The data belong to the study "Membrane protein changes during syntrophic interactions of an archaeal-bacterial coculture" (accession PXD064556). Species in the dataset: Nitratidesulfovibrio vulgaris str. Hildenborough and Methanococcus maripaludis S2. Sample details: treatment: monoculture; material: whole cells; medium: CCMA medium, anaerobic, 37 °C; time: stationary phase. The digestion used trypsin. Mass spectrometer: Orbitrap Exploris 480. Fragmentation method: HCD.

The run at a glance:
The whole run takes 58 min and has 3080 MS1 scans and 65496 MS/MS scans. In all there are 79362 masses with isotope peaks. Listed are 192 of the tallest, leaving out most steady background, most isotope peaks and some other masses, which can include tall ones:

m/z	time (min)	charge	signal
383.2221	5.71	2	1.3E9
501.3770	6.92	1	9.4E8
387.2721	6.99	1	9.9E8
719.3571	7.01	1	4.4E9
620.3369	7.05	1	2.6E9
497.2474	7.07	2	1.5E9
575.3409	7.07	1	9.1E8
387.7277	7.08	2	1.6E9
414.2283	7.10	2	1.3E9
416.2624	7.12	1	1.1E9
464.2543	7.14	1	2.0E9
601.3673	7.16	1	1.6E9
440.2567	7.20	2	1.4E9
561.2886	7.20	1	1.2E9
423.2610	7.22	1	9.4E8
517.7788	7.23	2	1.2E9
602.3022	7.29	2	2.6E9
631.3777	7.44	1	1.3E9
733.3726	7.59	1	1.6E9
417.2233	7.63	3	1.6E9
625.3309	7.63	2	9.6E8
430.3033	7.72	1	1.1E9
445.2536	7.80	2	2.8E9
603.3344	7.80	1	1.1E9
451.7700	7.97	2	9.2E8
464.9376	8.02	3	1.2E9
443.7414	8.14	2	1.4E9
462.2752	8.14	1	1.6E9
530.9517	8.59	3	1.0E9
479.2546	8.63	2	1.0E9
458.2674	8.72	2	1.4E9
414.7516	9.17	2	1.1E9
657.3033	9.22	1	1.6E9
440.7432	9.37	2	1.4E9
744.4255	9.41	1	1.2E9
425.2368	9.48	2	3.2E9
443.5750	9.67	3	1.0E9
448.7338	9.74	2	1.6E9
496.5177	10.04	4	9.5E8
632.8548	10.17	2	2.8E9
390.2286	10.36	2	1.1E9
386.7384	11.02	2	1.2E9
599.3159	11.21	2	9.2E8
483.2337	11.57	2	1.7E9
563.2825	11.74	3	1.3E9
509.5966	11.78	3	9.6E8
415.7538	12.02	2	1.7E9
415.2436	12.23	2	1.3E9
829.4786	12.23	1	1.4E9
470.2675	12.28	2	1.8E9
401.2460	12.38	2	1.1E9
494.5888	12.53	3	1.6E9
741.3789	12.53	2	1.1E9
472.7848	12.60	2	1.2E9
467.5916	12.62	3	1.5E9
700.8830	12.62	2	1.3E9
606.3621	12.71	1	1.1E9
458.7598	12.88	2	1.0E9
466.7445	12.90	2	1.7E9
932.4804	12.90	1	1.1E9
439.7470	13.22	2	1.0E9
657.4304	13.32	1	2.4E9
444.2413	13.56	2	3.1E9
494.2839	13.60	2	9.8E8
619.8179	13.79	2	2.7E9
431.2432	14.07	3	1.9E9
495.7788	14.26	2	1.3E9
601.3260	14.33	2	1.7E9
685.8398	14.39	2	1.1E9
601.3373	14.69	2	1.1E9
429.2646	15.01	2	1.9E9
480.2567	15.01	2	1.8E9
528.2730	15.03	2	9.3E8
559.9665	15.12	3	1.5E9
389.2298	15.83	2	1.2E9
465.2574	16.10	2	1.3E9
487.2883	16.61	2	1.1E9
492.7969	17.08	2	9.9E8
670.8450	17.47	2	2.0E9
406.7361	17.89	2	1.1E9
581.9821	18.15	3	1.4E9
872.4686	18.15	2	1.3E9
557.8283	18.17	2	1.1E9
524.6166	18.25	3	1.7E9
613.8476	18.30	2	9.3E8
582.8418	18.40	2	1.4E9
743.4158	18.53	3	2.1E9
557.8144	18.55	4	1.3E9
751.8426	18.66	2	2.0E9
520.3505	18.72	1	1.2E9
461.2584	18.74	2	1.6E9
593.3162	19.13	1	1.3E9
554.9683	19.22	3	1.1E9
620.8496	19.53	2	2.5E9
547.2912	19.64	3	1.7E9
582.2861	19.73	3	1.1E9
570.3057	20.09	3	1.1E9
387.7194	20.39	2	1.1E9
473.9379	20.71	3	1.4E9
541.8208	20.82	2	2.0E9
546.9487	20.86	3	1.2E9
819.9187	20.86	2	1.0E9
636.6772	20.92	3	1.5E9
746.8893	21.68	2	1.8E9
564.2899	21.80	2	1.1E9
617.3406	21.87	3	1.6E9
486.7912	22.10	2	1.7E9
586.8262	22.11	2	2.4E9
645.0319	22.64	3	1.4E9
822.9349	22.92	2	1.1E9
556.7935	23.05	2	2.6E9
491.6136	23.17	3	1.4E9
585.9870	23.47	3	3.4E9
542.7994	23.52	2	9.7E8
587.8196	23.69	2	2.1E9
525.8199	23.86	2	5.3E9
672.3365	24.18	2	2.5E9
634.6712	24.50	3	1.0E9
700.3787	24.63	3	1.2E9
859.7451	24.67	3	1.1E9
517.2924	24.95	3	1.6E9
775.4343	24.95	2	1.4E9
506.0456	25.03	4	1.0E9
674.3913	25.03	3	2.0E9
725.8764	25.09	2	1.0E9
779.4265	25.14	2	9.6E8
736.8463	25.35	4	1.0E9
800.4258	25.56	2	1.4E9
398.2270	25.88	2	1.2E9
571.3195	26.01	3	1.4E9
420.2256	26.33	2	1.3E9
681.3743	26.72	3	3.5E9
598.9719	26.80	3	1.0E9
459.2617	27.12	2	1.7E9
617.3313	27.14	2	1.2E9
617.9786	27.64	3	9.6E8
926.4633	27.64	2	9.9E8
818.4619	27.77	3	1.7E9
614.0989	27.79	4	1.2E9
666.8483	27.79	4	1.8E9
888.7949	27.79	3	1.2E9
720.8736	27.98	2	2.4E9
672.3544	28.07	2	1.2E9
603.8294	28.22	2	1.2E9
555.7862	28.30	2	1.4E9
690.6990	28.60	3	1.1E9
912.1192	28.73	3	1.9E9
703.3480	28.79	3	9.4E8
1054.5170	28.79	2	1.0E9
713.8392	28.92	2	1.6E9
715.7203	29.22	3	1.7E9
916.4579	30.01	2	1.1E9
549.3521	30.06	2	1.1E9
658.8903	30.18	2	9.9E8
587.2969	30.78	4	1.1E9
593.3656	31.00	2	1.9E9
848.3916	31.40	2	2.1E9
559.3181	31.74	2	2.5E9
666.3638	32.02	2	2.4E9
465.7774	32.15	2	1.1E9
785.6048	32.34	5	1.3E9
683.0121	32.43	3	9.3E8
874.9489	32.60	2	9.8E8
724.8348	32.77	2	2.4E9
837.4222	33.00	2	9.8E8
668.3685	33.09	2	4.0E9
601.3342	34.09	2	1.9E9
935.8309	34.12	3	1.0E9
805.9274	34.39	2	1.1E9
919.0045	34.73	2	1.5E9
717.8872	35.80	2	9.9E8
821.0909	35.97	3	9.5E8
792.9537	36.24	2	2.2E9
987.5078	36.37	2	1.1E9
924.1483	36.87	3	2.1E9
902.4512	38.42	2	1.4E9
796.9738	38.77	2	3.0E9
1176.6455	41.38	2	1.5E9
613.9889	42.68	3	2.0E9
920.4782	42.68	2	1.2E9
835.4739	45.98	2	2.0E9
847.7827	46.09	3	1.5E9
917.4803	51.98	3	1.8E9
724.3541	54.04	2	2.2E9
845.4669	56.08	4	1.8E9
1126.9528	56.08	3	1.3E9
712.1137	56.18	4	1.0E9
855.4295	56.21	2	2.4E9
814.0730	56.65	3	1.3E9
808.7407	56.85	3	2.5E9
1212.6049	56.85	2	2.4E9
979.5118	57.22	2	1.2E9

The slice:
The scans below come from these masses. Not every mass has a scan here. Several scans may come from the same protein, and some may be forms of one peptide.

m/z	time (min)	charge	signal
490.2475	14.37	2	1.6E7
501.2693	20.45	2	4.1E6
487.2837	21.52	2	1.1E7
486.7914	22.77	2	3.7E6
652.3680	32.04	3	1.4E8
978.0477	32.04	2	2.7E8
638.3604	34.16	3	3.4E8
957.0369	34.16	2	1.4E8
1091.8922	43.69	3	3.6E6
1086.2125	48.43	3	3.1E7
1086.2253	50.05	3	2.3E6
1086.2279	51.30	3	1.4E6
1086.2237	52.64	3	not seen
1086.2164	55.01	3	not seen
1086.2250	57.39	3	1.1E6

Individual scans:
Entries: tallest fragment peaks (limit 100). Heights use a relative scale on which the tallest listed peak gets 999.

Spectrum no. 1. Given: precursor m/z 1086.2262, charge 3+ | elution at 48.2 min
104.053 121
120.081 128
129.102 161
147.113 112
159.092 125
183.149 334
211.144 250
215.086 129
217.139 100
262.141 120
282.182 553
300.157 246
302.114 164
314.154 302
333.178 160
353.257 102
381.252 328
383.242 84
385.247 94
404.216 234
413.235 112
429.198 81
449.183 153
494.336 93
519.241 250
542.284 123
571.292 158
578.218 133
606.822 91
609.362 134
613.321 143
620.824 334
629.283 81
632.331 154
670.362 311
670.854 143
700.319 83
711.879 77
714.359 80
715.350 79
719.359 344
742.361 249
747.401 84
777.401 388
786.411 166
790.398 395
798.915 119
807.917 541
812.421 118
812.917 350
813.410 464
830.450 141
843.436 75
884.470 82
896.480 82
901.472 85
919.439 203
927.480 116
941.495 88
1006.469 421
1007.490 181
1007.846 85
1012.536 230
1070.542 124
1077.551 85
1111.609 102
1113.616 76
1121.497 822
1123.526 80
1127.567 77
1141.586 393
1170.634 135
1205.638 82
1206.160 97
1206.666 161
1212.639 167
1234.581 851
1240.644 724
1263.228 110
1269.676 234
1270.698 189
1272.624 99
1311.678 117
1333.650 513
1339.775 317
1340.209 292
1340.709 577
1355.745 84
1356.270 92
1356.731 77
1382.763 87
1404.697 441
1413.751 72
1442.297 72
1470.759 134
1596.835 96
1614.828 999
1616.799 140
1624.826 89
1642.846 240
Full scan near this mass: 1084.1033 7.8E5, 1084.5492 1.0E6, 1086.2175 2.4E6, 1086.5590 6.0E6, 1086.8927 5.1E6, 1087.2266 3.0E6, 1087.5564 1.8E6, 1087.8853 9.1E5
Putative IDs:
  LADIEAEAKEAVVMTAPIAVLDSEASLDAADK | high, 99%
What each peak is:
147.113: y_1
262.141: y_2
333.178: y_3
404.216: y_4
519.241: y_5
632.331: y_6
719.359: y_7
790.398: y_8
919.439: y_9
1006.469: y_10
1121.497: y_11
1234.581: y_12
1333.650: y_13
1404.697: y_14
1614.828: y_16
807.917: y_16++
843.436: y_17++
300.157: b_3
413.235: b_4
542.284: b_5
613.321: b_6
742.361: b_7
813.410: b_8
941.495: b_9
1070.542: b_10
1141.586: b_11
571.292: b_11++
1240.644: b_12
620.824: b_12++
670.362: b_13++
1470.759: b_14
786.411: b_15++
1642.846: b_16
1269.676: b_25++
129.102: y_1-H2O
1596.835: y_16-H2O
798.915: y_16-H2O++
777.401: b_15-H2O++
1624.826: b_16-H2O
812.917: b_16-H2O++
385.247: a_4
183.149: internal PI-CO
211.144: internal PI
282.182: internal API
381.252: internal PIAV
429.198: internal ADIE
494.336: internal PIAVL
609.362: internal PIAVLD
104.053: immonium M
Probably mixed in: WDFEPTAAAGDEVITGDVIGTVQETASIVHK, 3+, precursor 1086.21. Ions: b_2 302.114, y_3 383.242, b_3 449.183, y_10 1111.609, y_13 1382.763

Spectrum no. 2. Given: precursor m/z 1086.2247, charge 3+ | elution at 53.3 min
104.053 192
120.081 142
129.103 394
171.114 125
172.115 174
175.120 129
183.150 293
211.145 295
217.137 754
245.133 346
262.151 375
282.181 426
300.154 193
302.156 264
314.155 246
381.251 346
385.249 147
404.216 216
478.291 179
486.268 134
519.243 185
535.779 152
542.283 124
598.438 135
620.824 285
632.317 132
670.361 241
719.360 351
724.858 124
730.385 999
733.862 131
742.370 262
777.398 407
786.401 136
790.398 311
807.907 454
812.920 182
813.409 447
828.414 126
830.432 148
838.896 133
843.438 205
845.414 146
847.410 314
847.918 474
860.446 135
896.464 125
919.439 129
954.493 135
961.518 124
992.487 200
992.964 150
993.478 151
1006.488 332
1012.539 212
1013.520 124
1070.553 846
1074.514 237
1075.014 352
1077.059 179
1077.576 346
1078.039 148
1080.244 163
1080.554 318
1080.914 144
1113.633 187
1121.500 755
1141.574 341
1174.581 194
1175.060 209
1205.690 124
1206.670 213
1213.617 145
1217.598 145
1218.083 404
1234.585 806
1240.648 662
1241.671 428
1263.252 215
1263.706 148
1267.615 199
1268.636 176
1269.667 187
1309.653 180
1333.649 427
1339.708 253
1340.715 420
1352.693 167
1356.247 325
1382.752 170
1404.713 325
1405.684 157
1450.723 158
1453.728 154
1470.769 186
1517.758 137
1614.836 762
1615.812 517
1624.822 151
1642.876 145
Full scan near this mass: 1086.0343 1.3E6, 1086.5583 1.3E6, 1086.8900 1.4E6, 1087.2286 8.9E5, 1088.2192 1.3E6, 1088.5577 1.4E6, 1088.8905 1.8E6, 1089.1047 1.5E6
Same precursor as scan 1, but 5 min later. Recurring here: that scan's y_9, y_10, y_11, y_12, y_13, y_16, y_16++ and y_17++.
Putative IDs:
  LADIEAEAKEAVVMTAPIAVLDSEASLDAADK | high, 98%
What each peak is:
404.216: y_4
519.243: y_5
632.317: y_6
719.360: y_7
790.398: y_8
919.439: y_9
1006.488: y_10
1121.500: y_11
1234.585: y_12
1333.649: y_13
1517.758: y_15
1614.836: y_16
807.907: y_16++
843.438: y_17++
300.154: b_3
542.283: b_5
742.370: b_7
813.409: b_8
1070.553: b_10
535.779: b_10++
1141.574: b_11
1240.648: b_12
620.824: b_12++
1339.708: b_13
670.361: b_13++
1470.769: b_14
786.401: b_15++
1269.667: b_25++
129.103: y_1-H2O
1213.617: y_24-H2O++
1453.728: b_14-NH3
777.398: b_15-H2O++
1624.822: b_16-H2O
812.920: b_16-H2O++
1080.554: precursor-NH3+++
171.114: internal AV
183.150: internal PI-CO
211.145: internal PI
282.181: internal API
381.251: internal PIAV
104.053: immonium M

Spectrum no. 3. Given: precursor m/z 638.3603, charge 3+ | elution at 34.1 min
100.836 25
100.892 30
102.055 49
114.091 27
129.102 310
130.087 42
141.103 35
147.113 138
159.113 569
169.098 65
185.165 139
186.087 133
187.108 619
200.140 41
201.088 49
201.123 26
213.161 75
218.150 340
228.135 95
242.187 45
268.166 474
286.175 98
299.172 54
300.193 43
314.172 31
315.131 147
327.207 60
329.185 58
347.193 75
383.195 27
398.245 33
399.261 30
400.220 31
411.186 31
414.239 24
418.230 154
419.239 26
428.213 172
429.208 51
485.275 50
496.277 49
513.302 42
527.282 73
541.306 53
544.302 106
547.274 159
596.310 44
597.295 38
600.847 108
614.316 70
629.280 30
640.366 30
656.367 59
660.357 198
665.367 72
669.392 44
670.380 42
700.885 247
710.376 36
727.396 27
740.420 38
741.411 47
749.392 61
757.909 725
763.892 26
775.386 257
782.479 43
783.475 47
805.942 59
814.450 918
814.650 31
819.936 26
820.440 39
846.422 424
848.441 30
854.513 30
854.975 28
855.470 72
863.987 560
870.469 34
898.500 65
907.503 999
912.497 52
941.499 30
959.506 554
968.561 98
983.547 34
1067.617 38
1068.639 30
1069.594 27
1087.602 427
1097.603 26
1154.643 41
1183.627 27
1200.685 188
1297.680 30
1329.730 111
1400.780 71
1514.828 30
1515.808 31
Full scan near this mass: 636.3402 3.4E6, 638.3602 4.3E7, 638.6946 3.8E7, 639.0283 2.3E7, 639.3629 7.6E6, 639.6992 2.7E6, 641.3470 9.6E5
Putative IDs:
  VSVLNAEIKLADIEAEAK | high, 99%
What each peak is:
147.113: y_1
218.150: y_2
347.193: y_3
418.230: y_4
547.274: y_5
660.357: y_6
775.386: y_7
846.422: y_8
959.506: y_9
1087.602: y_10
544.302: y_10++
1200.685: y_11
600.847: y_11++
1329.730: y_12
665.367: y_12++
700.885: y_13++
757.909: y_14++
814.450: y_15++
863.987: y_16++
907.503: y_17++
187.108: b_2
286.175: b_3
399.261: b_4
513.302: b_5
129.102: y_1-H2O
130.087: y_1-NH3
200.140: y_2-H2O
201.123: y_2-NH3
329.185: y_3-H2O
400.220: y_4-H2O
941.499: y_9-H2O
1069.594: y_10-H2O
656.367: y_12-H2O++
749.392: y_14-NH3++
805.942: y_15-NH3++
854.975: y_16-H2O++
855.470: y_16-NH3++
898.500: y_17-H2O++
169.098: b_2-H2O
268.166: b_3-H2O
496.277: b_5-NH3
159.113: a_2
185.165: internal VL-CO
186.087: internal NA
201.088: internal AE
213.161: internal VL
228.135: internal LN
242.187: internal IK
299.172: internal LNA
300.193: internal SVL
314.172: internal AEI
315.131: internal NAE
414.239: internal SVLN
428.213: internal LNAE
102.055: immonium E

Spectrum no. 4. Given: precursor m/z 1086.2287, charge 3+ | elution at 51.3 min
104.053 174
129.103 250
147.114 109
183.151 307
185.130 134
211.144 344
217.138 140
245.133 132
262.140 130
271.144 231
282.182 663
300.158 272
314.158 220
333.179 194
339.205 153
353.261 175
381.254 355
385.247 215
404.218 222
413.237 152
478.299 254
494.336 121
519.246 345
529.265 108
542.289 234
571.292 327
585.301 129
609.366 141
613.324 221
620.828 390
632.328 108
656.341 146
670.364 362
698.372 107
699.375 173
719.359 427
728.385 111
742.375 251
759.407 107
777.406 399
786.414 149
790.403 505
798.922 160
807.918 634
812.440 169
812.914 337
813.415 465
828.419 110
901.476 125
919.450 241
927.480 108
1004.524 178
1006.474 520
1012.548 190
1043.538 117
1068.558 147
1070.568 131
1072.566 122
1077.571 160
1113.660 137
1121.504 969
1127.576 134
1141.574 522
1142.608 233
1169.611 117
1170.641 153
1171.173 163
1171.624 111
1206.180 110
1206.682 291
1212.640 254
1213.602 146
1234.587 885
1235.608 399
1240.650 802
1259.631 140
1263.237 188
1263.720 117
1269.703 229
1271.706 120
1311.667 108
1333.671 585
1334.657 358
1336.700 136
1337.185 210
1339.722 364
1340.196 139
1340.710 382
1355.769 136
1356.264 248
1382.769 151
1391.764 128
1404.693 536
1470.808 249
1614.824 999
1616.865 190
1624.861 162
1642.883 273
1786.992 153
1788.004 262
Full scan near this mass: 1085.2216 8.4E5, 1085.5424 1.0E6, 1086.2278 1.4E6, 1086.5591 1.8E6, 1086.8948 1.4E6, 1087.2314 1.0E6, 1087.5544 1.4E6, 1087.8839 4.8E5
Same precursor as scan 1, but 3 min later. The peaks in common include that scan's y_9, y_10, y_11, y_12, y_13, y_14, y_16 and y_16++.
Putative IDs:
  LADIEAEAKEAVVMTAPIAVLDSEASLDAADK | high, 99%
What each peak is:
147.114: y_1
262.140: y_2
333.179: y_3
404.218: y_4
519.246: y_5
632.328: y_6
719.359: y_7
790.403: y_8
919.450: y_9
1006.474: y_10
1121.504: y_11
1234.587: y_12
1333.671: y_13
1404.693: y_14
759.407: y_15++
1614.824: y_16
807.918: y_16++
185.130: b_2
300.158: b_3
413.237: b_4
542.289: b_5
613.324: b_6
742.375: b_7
813.415: b_8
1141.574: b_11
571.292: b_11++
1240.650: b_12
620.828: b_12++
1339.722: b_13
670.364: b_13++
786.414: b_15++
1169.611: b_23++
129.103: y_1-H2O
798.922: y_16-H2O++
777.406: b_15-H2O++
1624.861: b_16-H2O
812.914: b_16-H2O++
385.247: a_4
183.151: internal PI-CO
211.144: internal PI
282.182: internal API
381.254: internal PIAV
494.336: internal PIAVL
609.366: internal PIAVLD
104.053: immonium M

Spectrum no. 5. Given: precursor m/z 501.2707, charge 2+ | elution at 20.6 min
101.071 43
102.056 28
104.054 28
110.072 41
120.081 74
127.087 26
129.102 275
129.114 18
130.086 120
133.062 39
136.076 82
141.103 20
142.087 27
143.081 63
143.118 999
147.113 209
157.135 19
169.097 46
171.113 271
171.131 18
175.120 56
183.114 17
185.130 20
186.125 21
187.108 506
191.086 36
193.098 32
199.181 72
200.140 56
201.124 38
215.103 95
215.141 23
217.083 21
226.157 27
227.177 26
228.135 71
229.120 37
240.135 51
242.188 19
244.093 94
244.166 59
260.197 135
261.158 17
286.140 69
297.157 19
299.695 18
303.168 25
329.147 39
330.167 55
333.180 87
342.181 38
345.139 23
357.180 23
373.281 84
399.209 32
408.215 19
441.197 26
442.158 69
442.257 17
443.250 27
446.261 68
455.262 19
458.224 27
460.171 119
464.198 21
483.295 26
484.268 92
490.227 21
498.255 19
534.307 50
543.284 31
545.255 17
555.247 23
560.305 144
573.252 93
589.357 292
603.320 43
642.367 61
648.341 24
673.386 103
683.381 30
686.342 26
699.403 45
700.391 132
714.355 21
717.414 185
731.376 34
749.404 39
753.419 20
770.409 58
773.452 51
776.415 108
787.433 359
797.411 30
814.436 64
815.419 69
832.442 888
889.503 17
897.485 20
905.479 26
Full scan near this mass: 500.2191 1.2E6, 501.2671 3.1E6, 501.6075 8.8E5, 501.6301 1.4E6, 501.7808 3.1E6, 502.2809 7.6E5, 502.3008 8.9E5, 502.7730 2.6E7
Putative IDs:
  DVNINIGEK | high, 99%
What each peak is:
147.113: y_1
333.180: y_3
446.261: y_4
560.305: y_5
673.386: y_6
787.433: y_7
215.103: b_2
329.147: b_3
129.102: y_1-H2O
130.086: y_1-NH3
543.284: y_5-NH3
770.409: y_7-NH3
187.108: a_2
342.181: internal NIN
455.262: internal NINI
102.056: immonium E
Probably mixed in: GLDQSEILK, 2+, precursor 501.78. Ions: b_2 171.113, y_2 260.197, b_3 286.140, y_3 373.281, y_5 589.357, y_6 717.414, y_7 832.442

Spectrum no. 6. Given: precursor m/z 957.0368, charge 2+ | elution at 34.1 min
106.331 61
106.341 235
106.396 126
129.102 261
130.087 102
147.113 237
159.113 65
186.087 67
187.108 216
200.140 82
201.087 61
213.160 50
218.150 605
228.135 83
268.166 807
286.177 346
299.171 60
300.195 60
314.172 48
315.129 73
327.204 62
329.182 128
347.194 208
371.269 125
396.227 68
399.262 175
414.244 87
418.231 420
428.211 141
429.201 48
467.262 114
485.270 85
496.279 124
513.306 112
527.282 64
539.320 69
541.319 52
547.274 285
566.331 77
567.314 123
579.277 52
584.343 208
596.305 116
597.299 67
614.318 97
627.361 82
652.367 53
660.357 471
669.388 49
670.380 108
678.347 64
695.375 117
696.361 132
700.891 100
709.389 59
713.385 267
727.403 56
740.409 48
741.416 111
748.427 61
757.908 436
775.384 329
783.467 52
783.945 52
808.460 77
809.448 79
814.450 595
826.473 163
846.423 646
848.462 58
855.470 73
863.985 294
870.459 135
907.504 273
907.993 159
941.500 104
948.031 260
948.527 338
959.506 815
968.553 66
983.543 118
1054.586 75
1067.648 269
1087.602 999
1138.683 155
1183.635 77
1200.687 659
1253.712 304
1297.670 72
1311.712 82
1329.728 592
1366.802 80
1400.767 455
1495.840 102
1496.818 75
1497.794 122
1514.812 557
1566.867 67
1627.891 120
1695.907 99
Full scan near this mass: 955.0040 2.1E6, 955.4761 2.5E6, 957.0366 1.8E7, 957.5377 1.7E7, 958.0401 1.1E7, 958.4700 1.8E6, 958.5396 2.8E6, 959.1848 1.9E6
Same neutral mass as scan 3, at another charge and at about the same time. Recurring here: scan 3's y_10, y_11, y_12, y_13++, y_14++, y_15++, y_16++ and y_17++.
Putative IDs:
  VSVLNAEIKLADIEAEAK | high, 99%
What each peak is:
147.113: y_1
218.150: y_2
347.194: y_3
418.231: y_4
547.274: y_5
660.357: y_6
775.384: y_7
846.423: y_8
959.506: y_9
1087.602: y_10
1200.687: y_11
1329.728: y_12
1400.767: y_13
700.891: y_13++
1514.812: y_14
757.908: y_14++
1627.891: y_15
814.450: y_15++
863.985: y_16++
907.504: y_17++
187.108: b_2
286.177: b_3
399.262: b_4
513.306: b_5
584.343: b_6
713.385: b_7
826.473: b_8
1067.648: b_10
1138.683: b_11
1253.712: b_12
627.361: b_12++
1366.802: b_13
1495.840: b_14
748.427: b_14++
1566.867: b_15
783.945: b_15++
1695.907: b_16
848.462: b_16++
129.102: y_1-H2O
130.087: y_1-NH3
200.140: y_2-H2O
329.182: y_3-H2O
941.500: y_9-H2O
1311.712: y_12-H2O
1497.794: y_14-NH3
855.470: y_16-NH3++
268.166: b_3-H2O
496.279: b_5-NH3
566.331: b_6-H2O
567.314: b_6-NH3
695.375: b_7-H2O
696.361: b_7-NH3
808.460: b_8-H2O
809.448: b_8-NH3
159.113: a_2
371.269: a_4
948.031: precursor-H2O++
948.527: precursor-NH3++
186.087: internal NA
201.087: internal AE
213.160: internal VL
228.135: internal LN
299.171: internal LNA
300.195: internal SVL
314.172: internal AEI
315.129: internal NAE
327.204: internal VLN
429.201: internal ADIE

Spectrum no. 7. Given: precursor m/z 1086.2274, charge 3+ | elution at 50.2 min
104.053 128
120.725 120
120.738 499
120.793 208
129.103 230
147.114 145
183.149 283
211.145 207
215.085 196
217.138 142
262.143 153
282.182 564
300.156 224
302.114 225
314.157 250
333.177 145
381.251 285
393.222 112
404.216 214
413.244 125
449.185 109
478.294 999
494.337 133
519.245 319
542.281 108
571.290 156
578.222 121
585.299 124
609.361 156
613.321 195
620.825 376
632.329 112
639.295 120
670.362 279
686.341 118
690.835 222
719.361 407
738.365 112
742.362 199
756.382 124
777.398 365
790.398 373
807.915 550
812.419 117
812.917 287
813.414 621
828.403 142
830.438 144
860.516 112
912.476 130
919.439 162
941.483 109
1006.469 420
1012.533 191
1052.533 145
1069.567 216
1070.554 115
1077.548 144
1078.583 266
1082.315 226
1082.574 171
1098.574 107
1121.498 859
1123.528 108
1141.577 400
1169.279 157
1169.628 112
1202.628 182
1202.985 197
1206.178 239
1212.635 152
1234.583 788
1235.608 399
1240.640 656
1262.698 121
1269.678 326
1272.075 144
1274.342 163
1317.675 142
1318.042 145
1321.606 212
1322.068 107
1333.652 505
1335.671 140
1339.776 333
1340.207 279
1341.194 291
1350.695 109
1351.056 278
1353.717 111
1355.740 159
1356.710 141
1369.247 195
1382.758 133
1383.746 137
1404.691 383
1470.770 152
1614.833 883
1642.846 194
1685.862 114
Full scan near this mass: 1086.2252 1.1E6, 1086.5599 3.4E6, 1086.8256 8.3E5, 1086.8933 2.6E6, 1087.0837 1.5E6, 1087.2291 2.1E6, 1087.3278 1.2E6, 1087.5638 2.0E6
The same precursor as scan 1, but 2 min later. The peaks in common include scan 1's y_9, y_10, y_11, y_12, y_13, y_14, y_16 and y_16++.
Putative IDs:
  LADIEAEAKEAVVMTAPIAVLDSEASLDAADK | high, 99%
What each peak is:
147.114: y_1
262.143: y_2
333.177: y_3
404.216: y_4
519.245: y_5
632.329: y_6
719.361: y_7
790.398: y_8
919.439: y_9
1006.469: y_10
1121.498: y_11
1234.583: y_12
1333.652: y_13
1404.691: y_14
1614.833: y_16
807.915: y_16++
1685.862: y_17
300.156: b_3
413.244: b_4
542.281: b_5
613.321: b_6
742.362: b_7
813.414: b_8
941.483: b_9
1070.554: b_10
1141.577: b_11
571.290: b_11++
1240.640: b_12
620.825: b_12++
670.362: b_13++
1470.770: b_14
1642.846: b_16
1169.628: b_23++
1269.678: b_25++
129.103: y_1-H2O
1052.533: b_10-H2O
777.398: b_15-H2O++
812.917: b_16-H2O++
183.149: internal PI-CO
211.145: internal PI
282.182: internal API
381.251: internal PIAV
494.337: internal PIAVL
609.361: internal PIAVLD
104.053: immonium M

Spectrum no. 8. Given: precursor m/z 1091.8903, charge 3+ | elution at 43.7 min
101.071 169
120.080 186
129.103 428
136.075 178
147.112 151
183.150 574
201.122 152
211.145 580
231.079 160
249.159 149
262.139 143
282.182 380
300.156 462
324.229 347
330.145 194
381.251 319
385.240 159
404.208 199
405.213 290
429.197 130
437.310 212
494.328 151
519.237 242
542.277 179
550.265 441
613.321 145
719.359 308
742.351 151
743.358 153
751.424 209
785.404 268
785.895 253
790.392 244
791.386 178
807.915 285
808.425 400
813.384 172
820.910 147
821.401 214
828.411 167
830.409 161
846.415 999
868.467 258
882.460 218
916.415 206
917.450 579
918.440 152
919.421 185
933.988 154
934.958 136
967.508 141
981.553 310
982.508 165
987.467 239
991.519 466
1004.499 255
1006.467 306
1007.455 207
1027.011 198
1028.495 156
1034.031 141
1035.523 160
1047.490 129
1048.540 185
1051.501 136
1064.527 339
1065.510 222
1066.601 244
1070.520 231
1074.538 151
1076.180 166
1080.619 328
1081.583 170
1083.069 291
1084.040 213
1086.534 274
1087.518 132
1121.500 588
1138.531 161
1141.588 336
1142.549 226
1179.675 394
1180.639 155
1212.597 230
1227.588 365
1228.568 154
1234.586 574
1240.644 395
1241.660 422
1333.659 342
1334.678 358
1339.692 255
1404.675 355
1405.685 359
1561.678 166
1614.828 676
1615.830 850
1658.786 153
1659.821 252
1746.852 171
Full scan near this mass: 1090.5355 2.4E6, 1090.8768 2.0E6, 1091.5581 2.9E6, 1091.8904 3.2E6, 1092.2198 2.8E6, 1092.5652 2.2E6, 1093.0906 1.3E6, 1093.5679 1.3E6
Putative IDs:
  LADIEAEAKEAVVM[Oxidation]TAPIAVLDSEASLDAADK picked at isotope +1 | high, 99%
What each peak is:
147.112: y_1
262.139: y_2
404.208: y_4
519.237: y_5
719.359: y_7
790.392: y_8
919.421: y_9
1006.467: y_10
1121.500: y_11
1234.586: y_12
1333.659: y_13
1404.675: y_14
1614.828: y_16
807.915: y_16++
300.156: b_3
542.277: b_5
613.321: b_6
742.351: b_7
813.384: b_8
1070.520: b_10
1141.588: b_11
1240.644: b_12
1339.692: b_13
129.103: y_1-H2O
785.404: b_15-H2O++
785.895: b_15-NH3++
820.910: b_16-H2O++
821.401: b_16-NH3++
282.182: internal API
381.251: internal PIAV
429.197: internal ADIE
743.358: b_7 13C
1405.685: y_14 13C
1615.830: y_16 13C

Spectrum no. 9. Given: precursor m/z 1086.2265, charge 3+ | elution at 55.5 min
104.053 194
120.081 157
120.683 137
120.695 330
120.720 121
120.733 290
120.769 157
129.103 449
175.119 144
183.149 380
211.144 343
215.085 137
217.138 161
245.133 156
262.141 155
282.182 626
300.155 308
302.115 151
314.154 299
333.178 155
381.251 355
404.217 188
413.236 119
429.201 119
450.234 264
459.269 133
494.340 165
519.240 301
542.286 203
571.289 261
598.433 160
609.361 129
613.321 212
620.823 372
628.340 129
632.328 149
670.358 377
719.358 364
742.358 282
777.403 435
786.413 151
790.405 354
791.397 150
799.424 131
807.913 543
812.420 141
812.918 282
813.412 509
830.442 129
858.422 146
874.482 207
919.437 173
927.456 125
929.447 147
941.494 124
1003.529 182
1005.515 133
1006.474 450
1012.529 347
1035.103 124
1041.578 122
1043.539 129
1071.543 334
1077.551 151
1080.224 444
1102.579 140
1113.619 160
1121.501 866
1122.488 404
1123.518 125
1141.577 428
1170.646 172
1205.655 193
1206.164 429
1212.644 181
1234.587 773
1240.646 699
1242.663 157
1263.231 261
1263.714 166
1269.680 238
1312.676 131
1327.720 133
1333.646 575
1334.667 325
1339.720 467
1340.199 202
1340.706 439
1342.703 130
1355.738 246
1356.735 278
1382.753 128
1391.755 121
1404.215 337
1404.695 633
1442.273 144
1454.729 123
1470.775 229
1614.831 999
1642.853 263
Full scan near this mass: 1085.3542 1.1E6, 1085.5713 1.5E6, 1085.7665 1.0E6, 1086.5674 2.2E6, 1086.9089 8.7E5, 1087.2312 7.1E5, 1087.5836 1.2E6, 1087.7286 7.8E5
Same precursor as scan 1, but 7 min later. Shared peaks include that scan's y_9, y_10, y_11, y_12, y_13, y_14, y_16 and y_16++.
Putative IDs:
  LADIEAEAKEAVVMTAPIAVLDSEASLDAADK | high, 99%
What each peak is:
262.141: y_2
333.178: y_3
404.217: y_4
519.240: y_5
632.328: y_6
719.358: y_7
790.405: y_8
919.437: y_9
1006.474: y_10
1121.501: y_11
1234.587: y_12
1333.646: y_13
1404.695: y_14
1614.831: y_16
807.913: y_16++
300.155: b_3
413.236: b_4
542.286: b_5
613.321: b_6
742.358: b_7
813.412: b_8
941.494: b_9
1141.577: b_11
571.289: b_11++
1240.646: b_12
620.823: b_12++
1339.720: b_13
670.358: b_13++
1470.775: b_14
786.413: b_15++
1642.853: b_16
129.103: y_1-H2O
777.403: b_15-H2O++
812.918: b_16-H2O++
1003.529: b_20-NH3++
1212.644: a_12
1080.224: precursor-H2O+++
183.149: internal PI-CO
211.144: internal PI
282.182: internal API
381.251: internal PIAV
429.201: internal ADIE
609.361: internal PIAVLD
104.053: immonium M

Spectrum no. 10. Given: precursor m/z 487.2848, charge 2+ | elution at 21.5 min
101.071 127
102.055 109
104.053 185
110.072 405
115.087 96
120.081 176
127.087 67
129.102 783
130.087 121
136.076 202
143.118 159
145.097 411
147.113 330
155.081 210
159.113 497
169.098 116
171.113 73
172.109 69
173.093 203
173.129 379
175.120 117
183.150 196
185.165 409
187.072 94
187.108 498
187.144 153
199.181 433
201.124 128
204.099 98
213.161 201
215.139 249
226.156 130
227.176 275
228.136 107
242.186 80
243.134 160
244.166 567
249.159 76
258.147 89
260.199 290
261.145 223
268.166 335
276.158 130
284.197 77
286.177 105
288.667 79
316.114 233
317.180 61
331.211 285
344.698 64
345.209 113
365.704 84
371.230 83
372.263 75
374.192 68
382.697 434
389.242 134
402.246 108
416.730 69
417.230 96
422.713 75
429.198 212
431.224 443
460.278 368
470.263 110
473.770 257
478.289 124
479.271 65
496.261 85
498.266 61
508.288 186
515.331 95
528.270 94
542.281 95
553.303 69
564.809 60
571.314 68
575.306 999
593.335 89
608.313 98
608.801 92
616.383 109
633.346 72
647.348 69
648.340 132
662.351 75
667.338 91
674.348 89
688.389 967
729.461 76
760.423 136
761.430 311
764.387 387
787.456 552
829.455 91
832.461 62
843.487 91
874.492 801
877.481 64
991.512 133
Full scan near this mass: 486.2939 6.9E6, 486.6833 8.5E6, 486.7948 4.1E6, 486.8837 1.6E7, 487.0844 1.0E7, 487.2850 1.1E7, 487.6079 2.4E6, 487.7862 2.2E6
Compared with scan 6, this peptide measures about 939.50 Da lighter. The peaks in common include scan 6's b_2, b_3 and y_1. Shifted by that mass, divided by the ion's charge: scan 6's y_14 to 575.306 (y_5 here), y_15 to 688.389 (y_6 here), y_15++ to 344.698 (y_6++ here).
Putative IDs:
  VSVLN[Deamidated]AEIK | high, 99%
What each peak is:
147.113: y_1
260.199: y_2
389.242: y_3
460.278: y_4
575.306: y_5
688.389: y_6
344.698: y_6++
787.456: y_7
874.492: y_8
187.108: b_2
286.177: b_3
129.102: y_1-H2O
130.087: y_1-NH3
242.186: y_2-H2O
371.230: y_3-H2O
169.098: b_2-H2O
268.166: b_3-H2O
159.113: a_2
316.114: internal N[Deamidated]AE
429.198: internal LN[Deamidated]AE
102.055: immonium E

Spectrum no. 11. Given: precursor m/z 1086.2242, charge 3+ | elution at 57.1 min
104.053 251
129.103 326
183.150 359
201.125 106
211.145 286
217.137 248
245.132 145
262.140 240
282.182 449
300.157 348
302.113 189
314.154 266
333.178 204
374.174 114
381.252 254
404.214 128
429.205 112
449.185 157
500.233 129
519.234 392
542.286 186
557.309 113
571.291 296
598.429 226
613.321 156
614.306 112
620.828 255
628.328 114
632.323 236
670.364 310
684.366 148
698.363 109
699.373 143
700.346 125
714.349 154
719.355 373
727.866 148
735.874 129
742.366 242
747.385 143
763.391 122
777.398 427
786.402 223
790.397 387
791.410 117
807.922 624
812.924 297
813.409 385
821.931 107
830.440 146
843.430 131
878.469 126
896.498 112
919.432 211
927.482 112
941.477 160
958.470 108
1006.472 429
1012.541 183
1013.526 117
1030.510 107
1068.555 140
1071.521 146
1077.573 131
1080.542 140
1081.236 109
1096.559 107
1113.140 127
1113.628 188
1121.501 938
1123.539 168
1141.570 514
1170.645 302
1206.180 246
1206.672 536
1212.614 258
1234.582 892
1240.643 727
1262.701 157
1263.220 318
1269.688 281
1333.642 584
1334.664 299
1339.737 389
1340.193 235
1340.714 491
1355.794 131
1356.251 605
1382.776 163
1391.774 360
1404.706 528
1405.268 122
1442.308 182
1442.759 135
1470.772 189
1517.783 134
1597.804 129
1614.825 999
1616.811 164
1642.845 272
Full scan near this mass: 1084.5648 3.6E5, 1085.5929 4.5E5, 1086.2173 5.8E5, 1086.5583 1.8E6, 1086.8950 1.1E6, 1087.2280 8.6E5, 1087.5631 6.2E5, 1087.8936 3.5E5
Same precursor as scan 2, but 4 min later. The peaks in common include scan 2's y_10, y_11, y_12, y_13, y_15, y_16, y_16++ and y_17++.
Putative IDs:
  LADIEAEAKEAVVMTAPIAVLDSEASLDAADK | high, 98%
What each peak is:
262.140: y_2
333.178: y_3
404.214: y_4
519.234: y_5
632.323: y_6
719.355: y_7
790.397: y_8
919.432: y_9
1006.472: y_10
1121.501: y_11
1234.582: y_12
1333.642: y_13
1404.706: y_14
1517.783: y_15
1614.825: y_16
807.922: y_16++
843.430: y_17++
300.157: b_3
542.286: b_5
613.321: b_6
742.366: b_7
813.409: b_8
941.477: b_9
1141.570: b_11
571.291: b_11++
1240.643: b_12
620.828: b_12++
1339.737: b_13
670.364: b_13++
1470.772: b_14
735.874: b_14++
786.402: b_15++
1642.845: b_16
821.931: b_16++
129.103: y_1-H2O
614.306: y_6-H2O
1597.804: y_16-NH3
777.398: b_15-H2O++
812.924: b_16-H2O++
1442.759: a_14
1080.542: precursor-NH3+++
183.150: internal PI-CO
201.125: internal SL
211.145: internal PI
282.182: internal API
381.252: internal PIAV
104.053: immonium M

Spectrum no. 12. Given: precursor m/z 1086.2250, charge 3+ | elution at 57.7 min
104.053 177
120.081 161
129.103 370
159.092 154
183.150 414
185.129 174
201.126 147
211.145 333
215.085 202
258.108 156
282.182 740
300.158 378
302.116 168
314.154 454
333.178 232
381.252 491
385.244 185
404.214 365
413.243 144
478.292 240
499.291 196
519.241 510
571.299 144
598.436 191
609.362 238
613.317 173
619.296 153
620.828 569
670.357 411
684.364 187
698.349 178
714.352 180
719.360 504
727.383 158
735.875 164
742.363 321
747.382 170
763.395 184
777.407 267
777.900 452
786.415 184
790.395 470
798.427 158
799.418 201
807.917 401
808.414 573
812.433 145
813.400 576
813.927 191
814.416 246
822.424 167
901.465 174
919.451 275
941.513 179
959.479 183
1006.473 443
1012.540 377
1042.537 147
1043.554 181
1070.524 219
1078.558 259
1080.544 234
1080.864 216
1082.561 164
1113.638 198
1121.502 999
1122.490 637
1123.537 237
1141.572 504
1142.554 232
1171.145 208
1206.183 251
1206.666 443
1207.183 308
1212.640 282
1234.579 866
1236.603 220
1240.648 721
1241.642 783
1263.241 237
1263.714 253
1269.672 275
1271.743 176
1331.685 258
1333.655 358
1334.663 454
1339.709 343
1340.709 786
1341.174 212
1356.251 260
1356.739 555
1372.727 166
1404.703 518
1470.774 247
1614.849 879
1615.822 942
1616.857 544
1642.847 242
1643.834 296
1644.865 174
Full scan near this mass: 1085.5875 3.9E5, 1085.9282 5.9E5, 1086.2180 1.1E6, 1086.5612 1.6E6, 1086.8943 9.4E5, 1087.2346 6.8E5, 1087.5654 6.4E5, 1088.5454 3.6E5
Same precursor as scan 2, but 4 min later. Shared peaks include scan 2's y_8, y_9, y_10, y_11, y_12, y_13, y_16 and y_16++.
Putative IDs:
  LADIEAEAKEAVVMTAPIAVLDSEASLDAADK | high, 99%
What each peak is:
333.178: y_3
404.214: y_4
519.241: y_5
719.360: y_7
790.395: y_8
919.451: y_9
1006.473: y_10
1121.502: y_11
1234.579: y_12
1333.655: y_13
1404.703: y_14
1614.849: y_16
807.917: y_16++
959.479: y_19++
185.129: b_2
300.158: b_3
413.243: b_4
613.317: b_6
742.363: b_7
813.400: b_8
1070.524: b_10
1141.572: b_11
571.299: b_11++
1240.648: b_12
620.828: b_12++
1339.709: b_13
670.357: b_13++
1470.774: b_14
735.875: b_14++
786.415: b_15++
1642.847: b_16
1269.672: b_25++
129.103: y_1-H2O
777.407: b_15-H2O++
777.900: b_15-NH3++
385.244: a_4
1080.544: precursor-NH3+++
183.150: internal PI-CO
201.126: internal SL
211.145: internal PI
258.108: internal DAA
282.182: internal API
381.252: internal PIAV
609.362: internal PIAVLD
104.053: immonium M
808.414: y_16++ 13C
1241.642: b_12 13C
1334.663: y_13 13C

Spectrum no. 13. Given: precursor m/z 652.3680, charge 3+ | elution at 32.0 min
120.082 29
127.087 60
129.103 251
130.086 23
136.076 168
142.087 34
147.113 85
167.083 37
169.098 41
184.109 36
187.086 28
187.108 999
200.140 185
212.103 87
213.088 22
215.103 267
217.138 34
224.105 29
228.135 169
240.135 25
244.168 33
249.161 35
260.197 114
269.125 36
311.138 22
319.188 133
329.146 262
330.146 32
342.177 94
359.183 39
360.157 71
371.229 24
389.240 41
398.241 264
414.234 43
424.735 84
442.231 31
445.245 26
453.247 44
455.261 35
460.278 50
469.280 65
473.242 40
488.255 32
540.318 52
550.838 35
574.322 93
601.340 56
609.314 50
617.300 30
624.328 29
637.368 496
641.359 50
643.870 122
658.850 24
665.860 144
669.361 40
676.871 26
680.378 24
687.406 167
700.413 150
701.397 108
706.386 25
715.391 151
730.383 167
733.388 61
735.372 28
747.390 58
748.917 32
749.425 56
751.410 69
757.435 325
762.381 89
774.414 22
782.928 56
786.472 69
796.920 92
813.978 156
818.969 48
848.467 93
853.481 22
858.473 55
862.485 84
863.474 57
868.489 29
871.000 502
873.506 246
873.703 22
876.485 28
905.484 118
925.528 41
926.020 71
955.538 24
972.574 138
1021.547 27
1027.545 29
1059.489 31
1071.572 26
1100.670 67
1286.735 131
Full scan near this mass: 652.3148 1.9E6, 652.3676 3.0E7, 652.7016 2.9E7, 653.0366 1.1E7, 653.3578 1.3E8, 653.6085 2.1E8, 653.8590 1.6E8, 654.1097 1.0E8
Compared with scan 5, the neutral mass is about 953.56 Da heavier. Recurring here: that scan's b_2, b_3 and y_1. Moved by the same mass: scan 5's y_3 to 1286.735 (y_12 here).
Putative IDs:
  DVNINIGEKVSVLNAEIK | high, 99%
What each peak is:
147.113: y_1
260.197: y_2
389.240: y_3
460.278: y_4
574.322: y_5
687.406: y_6
786.472: y_7
873.506: y_8
972.574: y_9
1100.670: y_10
550.838: y_10++
1286.735: y_12
643.870: y_12++
700.413: y_13++
757.435: y_14++
813.978: y_15++
871.000: y_16++
215.103: b_2
329.146: b_3
442.231: b_4
669.361: b_6
129.103: y_1-H2O
130.086: y_1-NH3
371.229: y_3-H2O
748.917: y_14-NH3++
862.485: y_16-NH3++
311.138: b_3-H2O
187.108: a_2
414.234: a_4
641.359: a_6
200.140: internal NI-CO
228.135: internal NI
342.177: internal NIN
455.261: internal NINI
749.425: y_14-NH3++ 13C
Probably mixed in: KMVEEIKPDFIVYIGPNPAAPGPK, 4+, precursor 653.36. Ions: y_2 244.168, y_4 398.241, y_5 469.280, b_4 488.255, y_6 540.318, b_5 617.300, y_7 637.368, b_6 730.383, y_8 751.410, y_9 848.467, b_7 858.473, y_10 905.484

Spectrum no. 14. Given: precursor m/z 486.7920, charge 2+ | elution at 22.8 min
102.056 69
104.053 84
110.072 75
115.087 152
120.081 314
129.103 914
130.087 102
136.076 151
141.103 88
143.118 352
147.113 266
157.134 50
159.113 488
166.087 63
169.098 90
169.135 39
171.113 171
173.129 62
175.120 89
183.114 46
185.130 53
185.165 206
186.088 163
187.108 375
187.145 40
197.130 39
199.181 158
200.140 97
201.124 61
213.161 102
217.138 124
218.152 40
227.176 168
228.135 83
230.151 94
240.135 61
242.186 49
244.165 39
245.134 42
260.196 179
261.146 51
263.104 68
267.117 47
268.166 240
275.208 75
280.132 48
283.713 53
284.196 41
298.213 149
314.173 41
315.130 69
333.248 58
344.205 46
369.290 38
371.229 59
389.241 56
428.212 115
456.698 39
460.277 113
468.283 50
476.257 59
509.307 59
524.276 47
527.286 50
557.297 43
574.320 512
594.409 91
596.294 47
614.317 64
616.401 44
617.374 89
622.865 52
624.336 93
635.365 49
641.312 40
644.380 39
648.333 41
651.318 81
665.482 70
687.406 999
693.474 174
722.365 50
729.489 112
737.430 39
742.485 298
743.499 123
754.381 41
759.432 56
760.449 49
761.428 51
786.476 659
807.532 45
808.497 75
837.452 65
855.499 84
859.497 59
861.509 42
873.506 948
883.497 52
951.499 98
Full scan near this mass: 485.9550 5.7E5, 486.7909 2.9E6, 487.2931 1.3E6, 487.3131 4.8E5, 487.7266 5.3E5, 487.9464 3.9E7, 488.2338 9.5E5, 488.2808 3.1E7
Relative to scan 10, the neutral mass is about 0.99 Da lighter. The peaks in common include scan 10's b_2, y_1, y_2, y_3 and y_4. Shifted by that mass, divided by the ion's charge: scan 10's y_5 to 574.320, y_6 to 687.406, y_6++ to 344.205, y_7 to 786.476, y_8 to 873.506.
Putative IDs:
  VSVLNAEIK | high, 99%
What each peak is:
147.113: y_1
260.196: y_2
389.241: y_3
460.277: y_4
574.320: y_5
687.406: y_6
344.205: y_6++
786.476: y_7
873.506: y_8
187.108: b_2
129.103: y_1-H2O
130.087: y_1-NH3
242.186: y_2-H2O
371.229: y_3-H2O
557.297: y_5-NH3
855.499: y_8-H2O
169.098: b_2-H2O
268.166: b_3-H2O
159.113: a_2
185.165: internal VL-CO
186.088: internal NA
200.140: internal LN-CO
213.161: internal VL
228.135: internal LN
314.173: internal AEI
315.130: internal NAE
428.212: internal LNAE
102.056: immonium E

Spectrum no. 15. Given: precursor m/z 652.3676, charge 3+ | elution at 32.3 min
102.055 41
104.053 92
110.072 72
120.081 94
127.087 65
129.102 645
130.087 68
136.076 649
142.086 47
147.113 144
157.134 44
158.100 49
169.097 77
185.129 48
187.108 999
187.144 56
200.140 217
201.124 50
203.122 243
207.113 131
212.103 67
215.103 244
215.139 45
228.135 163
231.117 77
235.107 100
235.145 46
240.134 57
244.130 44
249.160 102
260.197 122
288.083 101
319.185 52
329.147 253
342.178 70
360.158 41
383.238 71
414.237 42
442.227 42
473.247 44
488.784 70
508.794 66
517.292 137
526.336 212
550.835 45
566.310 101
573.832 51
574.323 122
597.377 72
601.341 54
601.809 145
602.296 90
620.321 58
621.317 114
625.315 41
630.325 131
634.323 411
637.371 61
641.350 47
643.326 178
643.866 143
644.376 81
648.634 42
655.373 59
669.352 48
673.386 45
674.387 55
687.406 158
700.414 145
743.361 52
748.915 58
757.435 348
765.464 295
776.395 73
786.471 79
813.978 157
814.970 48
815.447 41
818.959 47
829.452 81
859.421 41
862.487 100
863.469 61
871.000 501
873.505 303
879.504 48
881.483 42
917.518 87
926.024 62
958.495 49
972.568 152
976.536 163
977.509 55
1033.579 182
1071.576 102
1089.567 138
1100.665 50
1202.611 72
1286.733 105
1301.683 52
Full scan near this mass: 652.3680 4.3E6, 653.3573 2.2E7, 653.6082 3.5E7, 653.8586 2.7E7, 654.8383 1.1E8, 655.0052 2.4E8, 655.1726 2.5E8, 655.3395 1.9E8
Same precursor as scan 13 and at about the same time. Shared peaks include scan 13's y_10, y_10++, y_12, y_12++, y_13++, y_14++, y_15++ and y_16++.
Putative IDs:
  DVNINIGEKVSVLNAEIK | high, 99%
What each peak is:
147.113: y_1
260.197: y_2
574.323: y_5
687.406: y_6
786.471: y_7
873.505: y_8
972.568: y_9
1100.665: y_10
550.835: y_10++
1286.733: y_12
643.866: y_12++
700.414: y_13++
757.435: y_14++
813.978: y_15++
871.000: y_16++
215.103: b_2
329.147: b_3
442.227: b_4
669.352: b_6
129.102: y_1-H2O
130.087: y_1-NH3
748.915: y_14-NH3++
862.487: y_16-NH3++
187.108: a_2
414.237: a_4
342.178: internal NIN
102.055: immonium E
Probably mixed in: MVEEIKPDFIVYIGPNPAAPGPKK, 4+, precursor 653.36. Ions: b_2 231.117, b_3 360.158, y_5 526.336, y_6 597.377, y_8 765.464, y_9 879.504, y_11 1033.579, b_10 1202.611, b_11 1301.683

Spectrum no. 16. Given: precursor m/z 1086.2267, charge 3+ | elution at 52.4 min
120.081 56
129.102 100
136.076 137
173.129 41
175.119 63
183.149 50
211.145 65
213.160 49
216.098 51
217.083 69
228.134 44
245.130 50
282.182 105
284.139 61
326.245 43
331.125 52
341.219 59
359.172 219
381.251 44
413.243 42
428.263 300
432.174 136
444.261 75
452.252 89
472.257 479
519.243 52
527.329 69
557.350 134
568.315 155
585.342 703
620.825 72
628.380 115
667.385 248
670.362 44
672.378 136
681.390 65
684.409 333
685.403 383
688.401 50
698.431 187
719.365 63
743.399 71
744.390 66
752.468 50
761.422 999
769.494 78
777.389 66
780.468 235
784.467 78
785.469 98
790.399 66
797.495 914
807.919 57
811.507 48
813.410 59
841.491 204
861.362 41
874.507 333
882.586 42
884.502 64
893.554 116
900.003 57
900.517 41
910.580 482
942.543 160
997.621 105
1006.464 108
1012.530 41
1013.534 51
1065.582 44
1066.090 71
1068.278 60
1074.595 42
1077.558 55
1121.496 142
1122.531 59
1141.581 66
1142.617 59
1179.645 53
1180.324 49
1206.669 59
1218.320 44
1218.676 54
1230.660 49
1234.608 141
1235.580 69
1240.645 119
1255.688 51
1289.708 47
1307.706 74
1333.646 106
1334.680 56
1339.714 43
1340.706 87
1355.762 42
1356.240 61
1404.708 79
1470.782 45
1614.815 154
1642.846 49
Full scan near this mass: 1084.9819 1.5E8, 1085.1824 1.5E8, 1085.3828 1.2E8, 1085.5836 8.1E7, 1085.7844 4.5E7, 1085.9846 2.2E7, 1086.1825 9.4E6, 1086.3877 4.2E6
Same precursor as scan 9, but 3 min earlier. Shared peaks include that scan's y_7, y_8, y_10, y_11, y_13, y_14, y_16 and y_16++.
Putative IDs:
  LADIEAEAKEAVVMTAPIAVLDSEASLDAADK | fairly high, 90%
What each peak is:
519.243: y_5
719.365: y_7
790.399: y_8
1006.464: y_10
1121.496: y_11
1333.646: y_13
1404.708: y_14
1614.815: y_16
807.919: y_16++
413.243: b_4
813.410: b_8
1141.581: b_11
1240.645: b_12
620.825: b_12++
1339.714: b_13
670.362: b_13++
1642.846: b_16
129.102: y_1-H2O
777.389: b_15-H2O++

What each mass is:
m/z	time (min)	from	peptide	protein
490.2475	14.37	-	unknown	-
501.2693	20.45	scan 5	DVNINIGEK	slp
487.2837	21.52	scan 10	VSVLN[Deamidated]AEIK	slp
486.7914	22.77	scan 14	VSVLNAEIK	slp
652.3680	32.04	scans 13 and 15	DVNINIGEKVSVLNAEIK	slp
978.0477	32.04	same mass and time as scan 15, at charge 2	DVNINIGEKVSVLNAEIK	slp
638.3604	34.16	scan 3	VSVLNAEIKLADIEAEAK	slp
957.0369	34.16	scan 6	VSVLNAEIKLADIEAEAK	slp
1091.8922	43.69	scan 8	LADIEAEAKEAVVM[Oxidation]TAPIAVLDSEASLDAADK picked at isotope +1	slp
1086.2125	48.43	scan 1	LADIEAEAKEAVVMTAPIAVLDSEASLDAADK	slp
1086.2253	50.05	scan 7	LADIEAEAKEAVVMTAPIAVLDSEASLDAADK	slp
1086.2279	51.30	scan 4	LADIEAEAKEAVVMTAPIAVLDSEASLDAADK	slp
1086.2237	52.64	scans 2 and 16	LADIEAEAKEAVVMTAPIAVLDSEASLDAADK	slp
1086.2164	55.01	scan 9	LADIEAEAKEAVVMTAPIAVLDSEASLDAADK	slp
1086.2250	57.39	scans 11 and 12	LADIEAEAKEAVVMTAPIAVLDSEASLDAADK	slp

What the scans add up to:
- Scans 1, 2, 3, 4, 5, 6, 7, 8, 9, 10, 11, 12, 13, 14, 15 and 16: 5 peptides of S-layer protein (slp, Q6M088). These scans cover residues 459-508 of its 575 residues.